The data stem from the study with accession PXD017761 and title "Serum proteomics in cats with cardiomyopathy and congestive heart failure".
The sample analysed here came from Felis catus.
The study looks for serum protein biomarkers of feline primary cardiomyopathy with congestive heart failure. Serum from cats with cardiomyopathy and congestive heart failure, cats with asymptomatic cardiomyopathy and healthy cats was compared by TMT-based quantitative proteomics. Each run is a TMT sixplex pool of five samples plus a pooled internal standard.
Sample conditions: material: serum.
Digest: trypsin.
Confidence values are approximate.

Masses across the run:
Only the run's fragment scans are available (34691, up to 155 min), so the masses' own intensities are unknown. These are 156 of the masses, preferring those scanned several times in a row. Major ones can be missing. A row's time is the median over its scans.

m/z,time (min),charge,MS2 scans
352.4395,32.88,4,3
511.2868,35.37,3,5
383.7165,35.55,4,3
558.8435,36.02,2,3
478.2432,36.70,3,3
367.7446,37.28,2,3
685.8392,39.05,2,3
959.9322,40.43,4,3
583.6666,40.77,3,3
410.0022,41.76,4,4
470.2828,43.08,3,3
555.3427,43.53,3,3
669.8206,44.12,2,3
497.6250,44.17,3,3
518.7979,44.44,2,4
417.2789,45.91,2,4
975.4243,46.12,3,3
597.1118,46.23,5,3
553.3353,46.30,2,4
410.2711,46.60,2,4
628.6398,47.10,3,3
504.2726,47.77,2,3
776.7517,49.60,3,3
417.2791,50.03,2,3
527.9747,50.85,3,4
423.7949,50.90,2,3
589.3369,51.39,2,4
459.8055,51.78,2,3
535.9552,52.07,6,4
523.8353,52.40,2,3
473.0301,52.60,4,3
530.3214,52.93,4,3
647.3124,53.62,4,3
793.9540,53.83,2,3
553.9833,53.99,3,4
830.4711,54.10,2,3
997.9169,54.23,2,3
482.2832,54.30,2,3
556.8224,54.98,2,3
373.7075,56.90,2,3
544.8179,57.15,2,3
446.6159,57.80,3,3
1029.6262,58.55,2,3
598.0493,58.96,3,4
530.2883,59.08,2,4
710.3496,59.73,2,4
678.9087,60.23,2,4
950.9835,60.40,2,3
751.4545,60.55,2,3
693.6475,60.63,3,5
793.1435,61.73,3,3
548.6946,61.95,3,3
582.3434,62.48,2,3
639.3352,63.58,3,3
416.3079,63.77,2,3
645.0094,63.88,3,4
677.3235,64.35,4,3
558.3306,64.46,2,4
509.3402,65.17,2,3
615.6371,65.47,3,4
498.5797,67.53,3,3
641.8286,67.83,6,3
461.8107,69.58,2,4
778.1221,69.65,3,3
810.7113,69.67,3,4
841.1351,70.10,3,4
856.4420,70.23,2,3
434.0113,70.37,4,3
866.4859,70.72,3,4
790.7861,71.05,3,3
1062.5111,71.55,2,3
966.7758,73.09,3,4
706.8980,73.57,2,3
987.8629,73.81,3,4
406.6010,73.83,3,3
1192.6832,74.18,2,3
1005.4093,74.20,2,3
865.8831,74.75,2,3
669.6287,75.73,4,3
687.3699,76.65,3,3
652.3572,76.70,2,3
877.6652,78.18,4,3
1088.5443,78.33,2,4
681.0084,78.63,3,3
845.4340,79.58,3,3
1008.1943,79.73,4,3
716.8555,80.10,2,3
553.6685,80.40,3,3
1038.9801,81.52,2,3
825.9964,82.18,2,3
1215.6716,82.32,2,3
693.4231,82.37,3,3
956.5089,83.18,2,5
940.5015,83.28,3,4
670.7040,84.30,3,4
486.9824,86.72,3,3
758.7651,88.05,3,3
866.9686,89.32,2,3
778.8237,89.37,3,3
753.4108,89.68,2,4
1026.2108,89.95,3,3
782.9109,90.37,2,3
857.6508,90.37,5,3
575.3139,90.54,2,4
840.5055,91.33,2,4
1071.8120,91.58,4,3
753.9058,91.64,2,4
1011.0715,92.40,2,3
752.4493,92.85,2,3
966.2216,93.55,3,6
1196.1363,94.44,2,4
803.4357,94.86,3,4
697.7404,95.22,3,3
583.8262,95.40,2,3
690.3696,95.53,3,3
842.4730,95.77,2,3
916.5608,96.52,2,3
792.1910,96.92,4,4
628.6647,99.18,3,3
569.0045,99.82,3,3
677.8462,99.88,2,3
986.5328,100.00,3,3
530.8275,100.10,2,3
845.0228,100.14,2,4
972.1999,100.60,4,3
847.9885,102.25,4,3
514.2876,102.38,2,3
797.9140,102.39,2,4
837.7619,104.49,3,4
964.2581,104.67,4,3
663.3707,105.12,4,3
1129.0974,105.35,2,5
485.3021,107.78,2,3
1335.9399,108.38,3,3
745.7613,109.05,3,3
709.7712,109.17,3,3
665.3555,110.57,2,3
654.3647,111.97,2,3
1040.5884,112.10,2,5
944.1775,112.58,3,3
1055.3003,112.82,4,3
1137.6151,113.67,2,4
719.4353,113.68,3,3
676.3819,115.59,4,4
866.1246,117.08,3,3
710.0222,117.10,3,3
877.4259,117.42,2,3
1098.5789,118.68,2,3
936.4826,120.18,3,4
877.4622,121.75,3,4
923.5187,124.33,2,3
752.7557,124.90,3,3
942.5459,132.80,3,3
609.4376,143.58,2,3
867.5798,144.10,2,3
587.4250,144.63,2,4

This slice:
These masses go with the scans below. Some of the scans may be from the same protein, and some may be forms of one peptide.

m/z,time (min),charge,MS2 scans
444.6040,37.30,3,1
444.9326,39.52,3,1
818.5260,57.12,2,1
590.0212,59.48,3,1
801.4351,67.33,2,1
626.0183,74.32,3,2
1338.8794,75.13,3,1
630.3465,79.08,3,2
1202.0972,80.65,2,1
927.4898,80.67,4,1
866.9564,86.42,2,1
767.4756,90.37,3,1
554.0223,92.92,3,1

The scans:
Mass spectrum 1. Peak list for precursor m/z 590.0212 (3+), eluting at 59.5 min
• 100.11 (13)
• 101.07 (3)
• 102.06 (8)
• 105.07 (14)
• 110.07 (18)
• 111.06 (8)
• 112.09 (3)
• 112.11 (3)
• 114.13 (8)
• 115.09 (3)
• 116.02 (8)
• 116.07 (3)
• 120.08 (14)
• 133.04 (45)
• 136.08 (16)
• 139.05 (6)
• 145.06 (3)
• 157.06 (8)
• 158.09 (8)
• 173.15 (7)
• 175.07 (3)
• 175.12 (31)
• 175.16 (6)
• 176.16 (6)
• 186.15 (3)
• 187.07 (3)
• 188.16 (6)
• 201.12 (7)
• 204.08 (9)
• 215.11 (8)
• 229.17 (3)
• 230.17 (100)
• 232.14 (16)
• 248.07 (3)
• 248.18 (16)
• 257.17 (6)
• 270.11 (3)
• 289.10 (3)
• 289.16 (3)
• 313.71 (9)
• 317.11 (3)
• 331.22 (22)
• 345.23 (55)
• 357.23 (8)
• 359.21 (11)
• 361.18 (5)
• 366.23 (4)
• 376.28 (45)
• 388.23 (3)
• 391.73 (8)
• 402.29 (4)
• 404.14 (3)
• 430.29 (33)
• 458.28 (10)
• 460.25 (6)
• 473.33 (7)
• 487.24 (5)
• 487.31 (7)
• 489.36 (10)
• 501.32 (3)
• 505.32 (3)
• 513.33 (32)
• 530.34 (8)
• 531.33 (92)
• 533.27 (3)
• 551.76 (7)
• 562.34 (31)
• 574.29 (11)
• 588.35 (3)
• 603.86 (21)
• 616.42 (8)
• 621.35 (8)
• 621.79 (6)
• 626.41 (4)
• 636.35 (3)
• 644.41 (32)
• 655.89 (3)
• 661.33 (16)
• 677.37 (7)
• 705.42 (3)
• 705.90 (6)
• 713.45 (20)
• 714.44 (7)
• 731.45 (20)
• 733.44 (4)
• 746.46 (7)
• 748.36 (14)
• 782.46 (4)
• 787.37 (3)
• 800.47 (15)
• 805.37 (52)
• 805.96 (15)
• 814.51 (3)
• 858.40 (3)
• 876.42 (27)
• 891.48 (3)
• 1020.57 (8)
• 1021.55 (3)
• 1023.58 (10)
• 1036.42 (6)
Interpretation: [TMT6plex]-EVYIK[TMT6plex]N[Deamidated]GEK[TMT6plex] (near certain)
Matched peaks: [(376.28, "y1"), (505.32, "y2"), (562.34, "y3"), (677.37, "y4"), (655.89, "y7^2"), (705.42, "y8^2"), (359.21, "b1"), (458.28, "b2"), (621.35, "b3"), (603.86, "b6^2"), (487.31, "y2-H2O"), (331.22, "a1"), (430.29, "a2"), (102.06, "Imm-E"), (136.08, "Imm-Y"), (230.17, "intact tag")]

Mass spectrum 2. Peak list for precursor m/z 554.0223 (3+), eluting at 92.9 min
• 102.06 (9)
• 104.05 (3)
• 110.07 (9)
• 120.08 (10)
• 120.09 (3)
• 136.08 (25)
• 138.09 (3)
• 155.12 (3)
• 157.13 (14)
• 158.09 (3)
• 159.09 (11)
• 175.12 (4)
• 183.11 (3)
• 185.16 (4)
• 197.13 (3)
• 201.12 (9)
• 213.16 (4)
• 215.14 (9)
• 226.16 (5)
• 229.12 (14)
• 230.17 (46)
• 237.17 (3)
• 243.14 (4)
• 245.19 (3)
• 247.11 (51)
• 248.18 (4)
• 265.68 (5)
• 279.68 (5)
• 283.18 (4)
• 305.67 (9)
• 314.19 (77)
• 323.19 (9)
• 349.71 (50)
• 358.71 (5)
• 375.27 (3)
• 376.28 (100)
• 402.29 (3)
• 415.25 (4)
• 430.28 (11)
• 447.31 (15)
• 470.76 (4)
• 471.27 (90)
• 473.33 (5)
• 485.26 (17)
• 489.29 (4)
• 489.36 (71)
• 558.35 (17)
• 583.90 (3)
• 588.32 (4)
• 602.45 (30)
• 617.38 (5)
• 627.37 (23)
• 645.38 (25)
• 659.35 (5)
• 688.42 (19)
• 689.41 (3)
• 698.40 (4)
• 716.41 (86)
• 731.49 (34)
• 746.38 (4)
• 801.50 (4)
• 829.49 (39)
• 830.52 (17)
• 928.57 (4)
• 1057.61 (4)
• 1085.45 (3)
Interpretation: unknown

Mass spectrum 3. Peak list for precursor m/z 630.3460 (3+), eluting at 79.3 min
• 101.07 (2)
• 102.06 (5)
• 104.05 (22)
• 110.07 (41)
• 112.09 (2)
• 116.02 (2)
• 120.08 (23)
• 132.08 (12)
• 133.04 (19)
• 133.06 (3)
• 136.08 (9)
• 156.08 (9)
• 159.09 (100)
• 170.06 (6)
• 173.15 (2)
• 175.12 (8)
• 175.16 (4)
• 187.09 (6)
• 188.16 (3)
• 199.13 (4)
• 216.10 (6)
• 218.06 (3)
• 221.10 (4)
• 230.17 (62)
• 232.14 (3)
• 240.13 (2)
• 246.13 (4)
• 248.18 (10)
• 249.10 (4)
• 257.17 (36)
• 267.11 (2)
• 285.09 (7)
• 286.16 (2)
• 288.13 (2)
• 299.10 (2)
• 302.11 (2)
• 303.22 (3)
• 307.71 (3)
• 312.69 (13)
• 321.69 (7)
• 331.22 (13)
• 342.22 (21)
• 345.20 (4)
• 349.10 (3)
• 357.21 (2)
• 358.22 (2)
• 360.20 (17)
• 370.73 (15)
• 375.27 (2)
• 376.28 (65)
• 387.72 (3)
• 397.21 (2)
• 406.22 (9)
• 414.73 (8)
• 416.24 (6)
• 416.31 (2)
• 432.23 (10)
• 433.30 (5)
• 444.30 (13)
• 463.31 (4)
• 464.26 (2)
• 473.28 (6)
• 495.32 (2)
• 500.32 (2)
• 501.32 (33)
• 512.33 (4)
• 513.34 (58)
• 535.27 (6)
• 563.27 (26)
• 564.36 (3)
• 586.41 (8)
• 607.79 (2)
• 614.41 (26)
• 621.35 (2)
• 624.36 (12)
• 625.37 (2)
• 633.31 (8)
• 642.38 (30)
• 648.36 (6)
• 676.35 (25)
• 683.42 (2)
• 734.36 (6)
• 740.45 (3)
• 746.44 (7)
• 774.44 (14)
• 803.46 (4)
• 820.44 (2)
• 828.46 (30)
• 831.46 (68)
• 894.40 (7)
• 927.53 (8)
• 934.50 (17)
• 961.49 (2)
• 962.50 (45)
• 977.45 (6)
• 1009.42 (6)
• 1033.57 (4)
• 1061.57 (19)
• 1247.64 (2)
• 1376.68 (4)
Interpretation: [TMT6plex]-TLGLC[Carbamidomethyl]GMVWEHK[TMT6plex] (near certain)
Matched peaks: [(376.28, "y1"), (513.34, "y2"), (257.17, "y2^2"), (642.38, "y3"), (321.69, "y3^2"), (828.46, "y4"), (414.73, "y4^2"), (927.53, "y5"), (464.26, "y5^2"), (331.22, "b1"), (444.30, "b2"), (501.32, "b3"), (614.41, "b4"), (774.44, "b5"), (831.46, "b6"), (962.50, "b7"), (1061.57, "b8"), (1247.64, "b9"), (495.32, "y2-H2O"), (312.69, "y3-H2O^2"), (406.22, "y4-NH3^2"), (303.22, "a1"), (416.31, "a2"), (586.41, "a4"), (746.44, "a5"), (934.50, "a7"), (218.06, "int(C[Carbamidomethyl]G)"), (249.10, "int(EH-H2O)"), (267.11, "int(EH)"), (286.16, "int(VW)"), (349.10, "int(C[Carbamidomethyl]GM)"), (102.06, "Imm-E"), (104.05, "Imm-M"), (110.07, "Imm-H"), (133.04, "Imm-C(cam)"), (159.09, "Imm-W"), (230.17, "intact tag")]

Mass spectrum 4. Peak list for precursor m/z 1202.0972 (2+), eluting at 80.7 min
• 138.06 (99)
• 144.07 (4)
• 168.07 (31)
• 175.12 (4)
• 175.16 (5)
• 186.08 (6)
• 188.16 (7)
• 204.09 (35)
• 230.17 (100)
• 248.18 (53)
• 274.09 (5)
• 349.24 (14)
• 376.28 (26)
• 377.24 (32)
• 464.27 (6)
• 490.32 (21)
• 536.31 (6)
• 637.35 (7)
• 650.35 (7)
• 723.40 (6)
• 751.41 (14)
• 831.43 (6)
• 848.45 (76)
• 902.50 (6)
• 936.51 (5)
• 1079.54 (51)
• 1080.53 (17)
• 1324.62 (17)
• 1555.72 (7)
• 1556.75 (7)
Interpretation: [TMT6plex]-FLC[Carbamidomethyl]TGGVDPYTDPNTC[Carbamidomethyl]K[TMT6plex] (near certain)
Matched peaks: [(376.28, "y1"), (536.31, "y2"), (637.35, "y3"), (848.45, "y5"), (377.24, "b1"), (490.32, "b2"), (650.35, "b3"), (751.41, "b4"), (1079.54, "b8"), (1555.72, "b12"), (831.43, "y5-NH3"), (349.24, "a1"), (230.17, "intact tag")]

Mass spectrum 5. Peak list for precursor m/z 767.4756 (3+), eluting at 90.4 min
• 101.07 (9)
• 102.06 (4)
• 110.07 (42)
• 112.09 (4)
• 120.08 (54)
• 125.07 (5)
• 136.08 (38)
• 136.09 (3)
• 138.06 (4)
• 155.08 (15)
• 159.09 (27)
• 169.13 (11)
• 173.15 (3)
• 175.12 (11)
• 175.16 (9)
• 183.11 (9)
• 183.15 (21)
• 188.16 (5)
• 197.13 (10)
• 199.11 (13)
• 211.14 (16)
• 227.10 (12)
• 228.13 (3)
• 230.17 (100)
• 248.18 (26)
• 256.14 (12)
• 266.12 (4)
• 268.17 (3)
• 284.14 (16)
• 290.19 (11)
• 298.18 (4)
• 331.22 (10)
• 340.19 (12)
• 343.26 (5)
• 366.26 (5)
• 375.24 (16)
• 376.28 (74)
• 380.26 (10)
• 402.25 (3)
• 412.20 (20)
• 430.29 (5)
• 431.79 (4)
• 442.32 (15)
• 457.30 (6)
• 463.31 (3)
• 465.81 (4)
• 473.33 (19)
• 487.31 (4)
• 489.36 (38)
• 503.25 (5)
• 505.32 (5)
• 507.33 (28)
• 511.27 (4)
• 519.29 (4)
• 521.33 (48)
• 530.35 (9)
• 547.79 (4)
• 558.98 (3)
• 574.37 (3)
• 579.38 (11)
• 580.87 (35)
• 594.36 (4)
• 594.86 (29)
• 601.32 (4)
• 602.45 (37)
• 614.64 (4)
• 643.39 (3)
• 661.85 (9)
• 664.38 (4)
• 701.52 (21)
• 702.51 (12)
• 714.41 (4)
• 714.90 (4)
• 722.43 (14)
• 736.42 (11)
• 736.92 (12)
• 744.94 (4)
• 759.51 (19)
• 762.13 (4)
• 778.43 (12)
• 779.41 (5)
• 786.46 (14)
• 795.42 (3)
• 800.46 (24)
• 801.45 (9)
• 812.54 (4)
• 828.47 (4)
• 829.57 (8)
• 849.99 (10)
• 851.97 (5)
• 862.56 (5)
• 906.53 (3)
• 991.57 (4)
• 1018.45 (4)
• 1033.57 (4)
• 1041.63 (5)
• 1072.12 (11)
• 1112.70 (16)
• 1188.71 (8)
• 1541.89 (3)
Interpretation: [TMT6plex]-TAK[TMT6plex]PGQFPWQVLLK[TMT6plex] (near certain)
Matched peaks: [(376.28, "y1"), (489.36, "y2"), (602.45, "y3"), (701.52, "y4"), (829.57, "y5"), (1112.70, "y7"), (1541.89, "y11"), (331.22, "b1"), (402.25, "b2"), (759.51, "b3"), (380.26, "b3^2"), (457.30, "b5^2"), (1041.63, "b6"), (521.33, "b6^2"), (1188.71, "b7"), (594.86, "b7^2"), (643.39, "b8^2"), (736.42, "b9^2"), (800.46, "b10^2"), (849.99, "b11^2"), (906.53, "b12^2"), (812.54, "y5-NH3"), (714.41, "y10-NH3^2"), (412.20, "int(PWQ)"), (511.27, "int(PWQV)"), (101.07, "Imm-Q"), (120.08, "Imm-F"), (159.09, "Imm-W"), (230.17, "intact tag"), (736.92, "b9^2 13C")]

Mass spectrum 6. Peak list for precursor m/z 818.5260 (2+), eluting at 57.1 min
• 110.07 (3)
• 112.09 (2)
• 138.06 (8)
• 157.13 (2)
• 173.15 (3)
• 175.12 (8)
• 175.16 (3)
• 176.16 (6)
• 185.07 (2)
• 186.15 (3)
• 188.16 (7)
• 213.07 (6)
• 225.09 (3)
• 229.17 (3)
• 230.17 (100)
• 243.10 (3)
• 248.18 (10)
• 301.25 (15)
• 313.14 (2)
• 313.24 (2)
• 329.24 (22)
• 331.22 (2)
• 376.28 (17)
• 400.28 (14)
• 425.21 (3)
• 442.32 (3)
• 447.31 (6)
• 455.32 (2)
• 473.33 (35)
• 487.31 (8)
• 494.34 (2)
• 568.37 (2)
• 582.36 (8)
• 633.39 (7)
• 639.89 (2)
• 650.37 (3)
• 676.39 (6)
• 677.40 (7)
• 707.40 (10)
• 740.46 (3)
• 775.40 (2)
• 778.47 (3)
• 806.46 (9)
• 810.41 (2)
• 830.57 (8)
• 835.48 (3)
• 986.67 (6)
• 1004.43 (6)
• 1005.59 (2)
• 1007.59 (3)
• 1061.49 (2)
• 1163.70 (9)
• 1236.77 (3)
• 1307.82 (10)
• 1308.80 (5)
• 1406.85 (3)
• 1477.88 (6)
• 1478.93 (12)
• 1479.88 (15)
Interpretation: [TMT6plex]-VASYGVK[TMT6plex]PK[TMT6plex] (near certain)
Matched peaks: [(376.28, "y1"), (473.33, "y2"), (986.67, "y5"), (1236.77, "y7"), (1307.82, "y8"), (329.24, "b1"), (400.28, "b2"), (487.31, "b3"), (650.37, "b4"), (707.40, "b5"), (806.46, "b6"), (1163.70, "b7"), (582.36, "b7^2"), (455.32, "y2-H2O"), (301.25, "a1"), (778.47, "a6"), (230.17, "intact tag")]

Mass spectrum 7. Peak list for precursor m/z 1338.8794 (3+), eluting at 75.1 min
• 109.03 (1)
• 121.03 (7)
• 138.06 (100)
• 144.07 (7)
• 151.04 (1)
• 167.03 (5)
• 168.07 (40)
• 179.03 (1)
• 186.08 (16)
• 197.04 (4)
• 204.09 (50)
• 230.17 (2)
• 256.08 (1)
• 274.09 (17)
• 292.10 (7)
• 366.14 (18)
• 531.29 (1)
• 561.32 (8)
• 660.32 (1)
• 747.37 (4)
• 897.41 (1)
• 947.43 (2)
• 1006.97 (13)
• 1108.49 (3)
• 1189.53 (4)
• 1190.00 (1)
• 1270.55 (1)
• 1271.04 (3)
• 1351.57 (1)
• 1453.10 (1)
Interpretation: [TMT6plex]-VSDEN[Glycan:HexNAc4Hex5NeuAc2]SSDADWVTR (very likely)
Matched peaks: [(561.32, "y4"), (747.37, "y6"), (531.29, "b3"), (138.06, "HexNAc fragment oxonium"), (144.07, "HexNAc fragment oxonium"), (168.07, "HexNAc-2H2O oxonium"), (186.08, "HexNAc-H2O oxonium"), (204.09, "HexNAc oxonium"), (274.09, "NeuAc-H2O oxonium"), (292.10, "NeuAc oxonium"), (366.14, "HexHexNAc oxonium"), (1006.97, "Y1^2"), (1108.49, "Y2^2"), (1189.53, "Y3^2"), (1270.55, "Y4^2"), (1351.57, "Y5^2"), (230.17, "intact tag")]

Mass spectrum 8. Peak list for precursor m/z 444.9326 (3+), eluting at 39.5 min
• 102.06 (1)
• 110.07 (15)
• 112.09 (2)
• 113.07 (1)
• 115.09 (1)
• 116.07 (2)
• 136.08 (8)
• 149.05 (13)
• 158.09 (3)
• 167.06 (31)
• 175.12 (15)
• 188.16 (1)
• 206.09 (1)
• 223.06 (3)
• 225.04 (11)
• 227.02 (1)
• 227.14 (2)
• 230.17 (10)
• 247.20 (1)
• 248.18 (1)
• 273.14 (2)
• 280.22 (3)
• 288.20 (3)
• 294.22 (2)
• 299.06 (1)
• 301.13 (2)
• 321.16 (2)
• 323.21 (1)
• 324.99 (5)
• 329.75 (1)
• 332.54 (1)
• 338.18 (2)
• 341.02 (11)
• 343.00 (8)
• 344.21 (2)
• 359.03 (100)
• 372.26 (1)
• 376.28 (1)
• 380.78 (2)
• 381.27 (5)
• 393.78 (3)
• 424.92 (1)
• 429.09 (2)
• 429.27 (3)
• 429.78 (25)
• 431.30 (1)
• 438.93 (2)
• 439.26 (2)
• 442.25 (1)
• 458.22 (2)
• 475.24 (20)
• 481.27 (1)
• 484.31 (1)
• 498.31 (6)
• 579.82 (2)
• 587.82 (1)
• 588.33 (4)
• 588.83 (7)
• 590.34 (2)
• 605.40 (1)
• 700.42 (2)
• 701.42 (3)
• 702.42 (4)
Interpretation: [TMT6plex]-K[TMT6plex]VGN[Deamidated]HYR (near certain)
Matched peaks: [(175.12, "y1"), (338.18, "y2"), (475.24, "y3"), (294.22, "b1^2"), (372.26, "b3^2"), (429.78, "b4^2"), (498.31, "b5^2"), (158.09, "y1-NH3"), (321.16, "y2-NH3"), (458.22, "y3-NH3"), (438.93, "prec-H2O^3"), (439.26, "prec-NH3^3"), (110.07, "Imm-H"), (112.09, "Imm-R-NH3"), (136.08, "Imm-Y"), (230.17, "intact tag")]

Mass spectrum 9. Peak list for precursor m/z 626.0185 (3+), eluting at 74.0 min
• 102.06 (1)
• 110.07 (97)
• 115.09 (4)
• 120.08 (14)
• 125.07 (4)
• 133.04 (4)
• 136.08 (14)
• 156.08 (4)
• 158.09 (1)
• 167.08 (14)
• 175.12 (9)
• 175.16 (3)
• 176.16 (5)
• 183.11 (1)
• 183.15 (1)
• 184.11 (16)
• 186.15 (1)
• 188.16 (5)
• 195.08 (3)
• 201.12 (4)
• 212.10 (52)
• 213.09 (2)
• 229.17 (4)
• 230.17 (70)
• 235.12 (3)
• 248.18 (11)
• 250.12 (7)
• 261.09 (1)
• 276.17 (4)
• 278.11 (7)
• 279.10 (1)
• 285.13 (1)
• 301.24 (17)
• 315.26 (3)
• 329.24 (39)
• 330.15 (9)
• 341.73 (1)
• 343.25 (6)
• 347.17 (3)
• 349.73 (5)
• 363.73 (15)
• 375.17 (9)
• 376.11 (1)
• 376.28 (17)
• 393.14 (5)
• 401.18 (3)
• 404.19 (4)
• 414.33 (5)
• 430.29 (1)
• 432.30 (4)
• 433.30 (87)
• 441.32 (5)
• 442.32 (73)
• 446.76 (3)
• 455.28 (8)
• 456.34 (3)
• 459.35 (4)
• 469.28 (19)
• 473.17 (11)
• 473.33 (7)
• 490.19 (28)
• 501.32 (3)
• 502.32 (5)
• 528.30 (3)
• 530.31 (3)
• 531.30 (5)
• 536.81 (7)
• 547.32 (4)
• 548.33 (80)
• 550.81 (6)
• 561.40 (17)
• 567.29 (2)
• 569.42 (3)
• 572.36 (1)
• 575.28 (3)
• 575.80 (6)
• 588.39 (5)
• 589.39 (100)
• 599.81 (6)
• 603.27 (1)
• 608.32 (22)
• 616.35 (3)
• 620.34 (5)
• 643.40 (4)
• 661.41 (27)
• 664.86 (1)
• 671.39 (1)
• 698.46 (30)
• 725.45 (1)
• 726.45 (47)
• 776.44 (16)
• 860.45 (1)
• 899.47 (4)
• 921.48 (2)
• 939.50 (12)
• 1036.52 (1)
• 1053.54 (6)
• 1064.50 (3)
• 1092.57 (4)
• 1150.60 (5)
Interpretation: [TMT6plex]-VLFHPNYDIN[Deamidated]GK[TMT6plex] (near certain)
Matched peaks: [(376.28, "y1"), (433.30, "y2"), (548.33, "y3"), (661.41, "y4"), (776.44, "y5"), (939.50, "y6"), (1053.54, "y7"), (1150.60, "y8"), (575.80, "y8^2"), (329.24, "b1"), (442.32, "b2"), (589.39, "b3"), (726.45, "b4"), (363.73, "b4^2"), (469.28, "b6^2"), (550.81, "b7^2"), (608.32, "b8^2"), (530.31, "y3-H2O"), (531.30, "y3-NH3"), (643.40, "y4-H2O"), (921.48, "y6-H2O"), (1036.52, "y7-NH3"), (567.29, "y8-NH3^2"), (599.81, "b8-NH3^2"), (301.24, "a1"), (414.33, "a2"), (561.40, "a3"), (698.46, "a4"), (620.34, "prec-NH3^3"), (184.11, "int(PN-CO)"), (212.10, "int(PN)"), (235.12, "int(HP)"), (250.12, "int(NY-CO)"), (278.11, "int(NY)"), (279.10, "int(YD)"), (285.13, "int(FH)"), (375.17, "int(PNY)"), (393.14, "int(NYD)"), (490.19, "int(PNYD)"), (603.27, "int(PNYDI)"), (110.07, "Imm-H"), (120.08, "Imm-F"), (136.08, "Imm-Y"), (230.17, "intact tag")]

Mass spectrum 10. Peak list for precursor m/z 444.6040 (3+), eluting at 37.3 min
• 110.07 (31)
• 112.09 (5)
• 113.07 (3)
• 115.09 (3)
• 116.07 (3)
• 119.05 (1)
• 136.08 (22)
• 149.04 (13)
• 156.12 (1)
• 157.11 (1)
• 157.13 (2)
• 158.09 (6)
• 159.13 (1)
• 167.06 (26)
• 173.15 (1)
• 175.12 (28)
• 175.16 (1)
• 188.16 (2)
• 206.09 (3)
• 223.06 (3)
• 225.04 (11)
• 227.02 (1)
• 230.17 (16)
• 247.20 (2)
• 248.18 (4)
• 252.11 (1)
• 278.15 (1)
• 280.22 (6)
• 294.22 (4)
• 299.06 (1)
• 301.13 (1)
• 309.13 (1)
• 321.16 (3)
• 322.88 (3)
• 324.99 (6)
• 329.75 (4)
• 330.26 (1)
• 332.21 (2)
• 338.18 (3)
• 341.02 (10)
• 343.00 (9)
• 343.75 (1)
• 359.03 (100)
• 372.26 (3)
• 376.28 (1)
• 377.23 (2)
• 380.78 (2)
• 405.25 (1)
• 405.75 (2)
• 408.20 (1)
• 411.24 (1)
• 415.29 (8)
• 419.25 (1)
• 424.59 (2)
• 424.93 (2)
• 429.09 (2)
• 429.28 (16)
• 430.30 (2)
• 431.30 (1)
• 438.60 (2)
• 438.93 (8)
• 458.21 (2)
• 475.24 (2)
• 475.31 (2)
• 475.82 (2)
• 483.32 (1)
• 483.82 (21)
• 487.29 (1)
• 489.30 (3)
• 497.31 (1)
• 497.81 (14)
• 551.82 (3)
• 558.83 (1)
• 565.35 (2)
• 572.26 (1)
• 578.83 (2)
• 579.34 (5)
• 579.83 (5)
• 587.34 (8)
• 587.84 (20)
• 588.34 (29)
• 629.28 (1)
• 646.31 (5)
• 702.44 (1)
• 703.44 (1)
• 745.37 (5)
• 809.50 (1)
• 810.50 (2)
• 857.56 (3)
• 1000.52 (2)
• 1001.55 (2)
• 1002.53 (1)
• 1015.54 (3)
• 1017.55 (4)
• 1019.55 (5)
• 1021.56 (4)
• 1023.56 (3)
Relative to scan 8, the neutral mass is about 0.99 Da lighter. Shared peaks include scan 8's b1^2, b3^2, y1, y2 and y3. Shifted by that mass, divided by the ion's charge: scan 8's b4^2 to 429.28, b5^2 to 497.81.
Interpretation: [TMT6plex]-K[TMT6plex]VGNHYR (near certain)
Matched peaks: [(175.12, "y1"), (338.18, "y2"), (475.24, "y3"), (646.31, "y5"), (745.37, "y6"), (294.22, "b1^2"), (343.75, "b2^2"), (372.26, "b3^2"), (857.56, "b4"), (429.28, "b4^2"), (497.81, "b5^2"), (157.11, "y1-H2O"), (158.09, "y1-NH3"), (321.16, "y2-NH3"), (458.21, "y3-NH3"), (572.26, "y4-NH3"), (629.28, "y5-NH3"), (489.30, "b5-NH3^2"), (438.60, "prec-H2O^3"), (438.93, "prec-NH3^3"), (309.13, "int(GNH)"), (408.20, "int(VGNH)"), (110.07, "Imm-H"), (112.09, "Imm-R-NH3"), (136.08, "Imm-Y"), (230.17, "intact tag")]

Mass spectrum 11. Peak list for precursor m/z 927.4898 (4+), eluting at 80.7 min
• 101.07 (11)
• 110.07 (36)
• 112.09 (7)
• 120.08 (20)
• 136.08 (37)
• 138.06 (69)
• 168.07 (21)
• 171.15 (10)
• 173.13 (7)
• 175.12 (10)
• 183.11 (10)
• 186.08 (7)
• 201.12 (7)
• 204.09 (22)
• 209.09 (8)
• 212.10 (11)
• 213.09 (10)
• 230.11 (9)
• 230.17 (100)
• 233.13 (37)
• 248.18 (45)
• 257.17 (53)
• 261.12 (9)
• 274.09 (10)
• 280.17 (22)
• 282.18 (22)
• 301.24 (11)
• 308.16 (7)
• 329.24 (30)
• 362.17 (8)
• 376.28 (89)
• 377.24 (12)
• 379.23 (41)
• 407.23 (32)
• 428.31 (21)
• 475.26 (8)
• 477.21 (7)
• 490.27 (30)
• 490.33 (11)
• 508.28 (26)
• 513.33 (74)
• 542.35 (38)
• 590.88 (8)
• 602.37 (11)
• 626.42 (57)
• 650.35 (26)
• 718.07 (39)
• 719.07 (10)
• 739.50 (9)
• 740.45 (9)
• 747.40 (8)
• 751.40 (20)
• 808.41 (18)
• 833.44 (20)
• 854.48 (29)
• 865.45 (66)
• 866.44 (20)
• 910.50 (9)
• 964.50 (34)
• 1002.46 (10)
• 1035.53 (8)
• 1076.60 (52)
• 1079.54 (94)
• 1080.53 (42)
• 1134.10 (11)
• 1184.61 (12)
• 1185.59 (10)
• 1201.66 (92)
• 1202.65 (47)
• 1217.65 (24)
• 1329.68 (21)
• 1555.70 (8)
Relative to scan 4, this peptide measures about 1303.75 Da heavier. The peaks in common include scan 4's b1, b2, b3, b4, b8 and y1.
Interpretation: [TMT6plex]-FLC[Carbamidomethyl]TGGVDPYTDPNTC[Carbamidomethyl]K[TMT6plex]GDSGGPLIIHK[TMT6plex] (near certain)
Matched peaks: [(376.28, "y1"), (513.33, "y2"), (257.17, "y2^2"), (626.42, "y3"), (739.50, "y4"), (1076.60, "y16^2"), (718.07, "y16^3"), (1134.10, "y17^2"), (377.24, "b1"), (490.33, "b2"), (650.35, "b3"), (751.40, "b4"), (808.41, "b5"), (865.45, "b6"), (964.50, "b7"), (1079.54, "b8"), (212.10, "int(PN)"), (213.09, "int(DP)"), (233.13, "int(PY-CO)"), (261.12, "int(PY)"), (362.17, "int(PYT)"), (110.07, "Imm-H"), (120.08, "Imm-F"), (136.08, "Imm-Y"), (230.17, "intact tag")]

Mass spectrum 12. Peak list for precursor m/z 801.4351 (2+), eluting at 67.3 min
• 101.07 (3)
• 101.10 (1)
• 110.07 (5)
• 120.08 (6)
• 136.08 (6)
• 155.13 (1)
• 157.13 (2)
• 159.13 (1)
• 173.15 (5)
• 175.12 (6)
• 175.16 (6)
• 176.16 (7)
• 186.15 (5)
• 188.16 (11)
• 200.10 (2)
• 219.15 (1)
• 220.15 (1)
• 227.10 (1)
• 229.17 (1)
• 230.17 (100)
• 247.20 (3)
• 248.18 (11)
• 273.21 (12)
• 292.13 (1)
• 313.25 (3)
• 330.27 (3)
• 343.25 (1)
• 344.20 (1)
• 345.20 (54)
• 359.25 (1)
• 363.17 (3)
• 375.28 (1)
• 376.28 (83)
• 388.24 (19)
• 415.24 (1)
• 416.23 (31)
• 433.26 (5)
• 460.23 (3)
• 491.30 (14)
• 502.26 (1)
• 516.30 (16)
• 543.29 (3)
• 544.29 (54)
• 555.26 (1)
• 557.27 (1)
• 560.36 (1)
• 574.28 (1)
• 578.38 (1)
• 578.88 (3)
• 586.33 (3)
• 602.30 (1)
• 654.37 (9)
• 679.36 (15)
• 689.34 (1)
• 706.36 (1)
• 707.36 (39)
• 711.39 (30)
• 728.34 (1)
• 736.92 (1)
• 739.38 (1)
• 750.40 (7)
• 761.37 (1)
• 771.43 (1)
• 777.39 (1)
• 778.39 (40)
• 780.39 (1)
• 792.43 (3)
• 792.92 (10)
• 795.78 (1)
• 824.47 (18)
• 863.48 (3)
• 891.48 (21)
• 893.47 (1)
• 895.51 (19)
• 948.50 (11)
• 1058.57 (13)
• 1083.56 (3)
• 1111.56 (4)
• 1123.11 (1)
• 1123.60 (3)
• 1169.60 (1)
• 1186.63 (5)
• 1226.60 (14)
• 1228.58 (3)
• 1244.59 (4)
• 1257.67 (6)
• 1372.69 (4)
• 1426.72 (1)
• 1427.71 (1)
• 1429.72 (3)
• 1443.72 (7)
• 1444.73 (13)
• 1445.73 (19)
Interpretation: [TMT6plex]-DAQYALGYDK[TMT6plex] (near certain)
Matched peaks: [(376.28, "y1"), (491.30, "y2"), (654.37, "y3"), (711.39, "y4"), (824.47, "y5"), (895.51, "y6"), (1058.57, "y7"), (1186.63, "y8"), (1257.67, "y9"), (345.20, "b1"), (416.23, "b2"), (544.29, "b3"), (707.36, "b4"), (778.39, "b5"), (891.48, "b6"), (948.50, "b7"), (1111.56, "b8"), (1226.60, "b9"), (359.25, "y1-NH3"), (1169.60, "y8-NH3"), (761.37, "b5-NH3"), (388.24, "a2"), (516.30, "a3"), (679.36, "a4"), (750.40, "a5"), (863.48, "a6"), (1083.56, "a8"), (792.43, "prec-H2O^2"), (792.92, "prec-NH3^2"), (200.10, "int(AQ)"), (292.13, "int(QY)"), (363.17, "int(AQY)"), (101.07, "Imm-Q"), (136.08, "Imm-Y"), (230.17, "intact tag")]

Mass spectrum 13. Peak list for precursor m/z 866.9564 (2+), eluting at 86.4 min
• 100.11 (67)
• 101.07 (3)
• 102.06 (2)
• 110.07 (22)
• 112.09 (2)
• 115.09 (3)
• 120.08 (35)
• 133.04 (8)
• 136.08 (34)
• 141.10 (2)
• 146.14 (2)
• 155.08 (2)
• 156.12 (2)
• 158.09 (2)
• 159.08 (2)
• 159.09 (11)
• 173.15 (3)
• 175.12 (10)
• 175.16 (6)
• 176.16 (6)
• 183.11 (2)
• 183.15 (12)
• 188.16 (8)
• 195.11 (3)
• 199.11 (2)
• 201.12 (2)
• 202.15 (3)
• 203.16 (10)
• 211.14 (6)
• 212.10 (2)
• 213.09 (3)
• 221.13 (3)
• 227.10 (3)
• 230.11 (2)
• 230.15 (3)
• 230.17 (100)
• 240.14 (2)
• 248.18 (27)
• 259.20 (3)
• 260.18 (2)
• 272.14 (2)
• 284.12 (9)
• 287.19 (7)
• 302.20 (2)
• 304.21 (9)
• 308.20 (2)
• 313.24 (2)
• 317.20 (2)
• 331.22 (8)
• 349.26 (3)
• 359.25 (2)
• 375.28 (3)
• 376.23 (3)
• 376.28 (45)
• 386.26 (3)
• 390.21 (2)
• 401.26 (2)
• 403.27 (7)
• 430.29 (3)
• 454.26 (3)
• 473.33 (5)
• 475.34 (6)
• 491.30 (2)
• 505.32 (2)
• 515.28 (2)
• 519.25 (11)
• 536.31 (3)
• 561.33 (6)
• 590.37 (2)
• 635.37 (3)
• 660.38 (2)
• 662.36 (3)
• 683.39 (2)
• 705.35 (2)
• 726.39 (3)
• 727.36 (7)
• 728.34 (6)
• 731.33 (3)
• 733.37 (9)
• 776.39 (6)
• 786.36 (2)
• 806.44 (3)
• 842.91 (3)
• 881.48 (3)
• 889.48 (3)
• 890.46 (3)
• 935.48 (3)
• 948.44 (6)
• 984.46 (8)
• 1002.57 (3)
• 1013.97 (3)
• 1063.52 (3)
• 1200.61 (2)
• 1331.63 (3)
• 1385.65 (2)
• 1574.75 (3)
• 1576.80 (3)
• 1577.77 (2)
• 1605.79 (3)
Interpretation: [TMT6plex]-GPMFNLLPDETNR (likely)
Matched peaks: [(175.12, "y1"), (390.21, "y3"), (519.25, "y4"), (731.33, "y6"), (287.19, "b1"), (515.28, "b3"), (662.36, "b4"), (776.39, "b5"), (889.48, "b6"), (1002.57, "b7"), (158.09, "y1-NH3"), (272.14, "y2-NH3"), (1200.61, "y10-H2O"), (1331.63, "y11-H2O"), (259.20, "a1"), (102.06, "Imm-E"), (112.09, "Imm-R-NH3"), (120.08, "Imm-F"), (230.17, "intact tag")]

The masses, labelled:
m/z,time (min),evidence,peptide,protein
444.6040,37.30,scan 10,[TMT6plex]-K[TMT6plex]VGNHYR,CFB
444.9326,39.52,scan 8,[TMT6plex]-K[TMT6plex]VGN[Deamidated]HYR,CFB
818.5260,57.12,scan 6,[TMT6plex]-VASYGVK[TMT6plex]PK[TMT6plex],CFB
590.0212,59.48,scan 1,[TMT6plex]-EVYIK[TMT6plex]N[Deamidated]GEK[TMT6plex],CFB
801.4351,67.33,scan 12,[TMT6plex]-DAQYALGYDK[TMT6plex],CFB
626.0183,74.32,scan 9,[TMT6plex]-VLFHPNYDIN[Deamidated]GK[TMT6plex],CFB
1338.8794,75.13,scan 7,[TMT6plex]-VSDEN[Glycan:HexNAc4Hex5NeuAc2]SSDADWVTR,CFB
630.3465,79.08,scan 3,[TMT6plex]-TLGLC[Carbamidomethyl]GMVWEHK[TMT6plex],CFB
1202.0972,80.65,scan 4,[TMT6plex]-FLC[Carbamidomethyl]TGGVDPYTDPNTC[Carbamidomethyl]K[TMT6plex],CFB
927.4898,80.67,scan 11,[TMT6plex]-FLC[Carbamidomethyl]TGGVDPYTDPNTC[Carbamidomethyl]K[TMT6plex]GDSGGPLIIHK[TMT6plex],CFB
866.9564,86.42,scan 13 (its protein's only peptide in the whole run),[TMT6plex]-GPMFNLLPDETNR (uncertain),"SRGN, if the peptide is right (rests on one peptide)"
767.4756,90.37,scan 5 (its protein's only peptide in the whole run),[TMT6plex]-TAK[TMT6plex]PGQFPWQVLLK[TMT6plex],F9 (rests on one peptide)
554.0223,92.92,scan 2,unknown,-

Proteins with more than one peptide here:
- Scans 1, 3, 4, 6, 7, 8, 9, 10, 11 and 12: 9 peptides of Complement factor B (CFB, A0ABI7YSR0). These scans cover residues 176-182, 300-308, 324-337, 474-485, 553-564, 647-655, 662-671 and 683-710 of its 767 residues.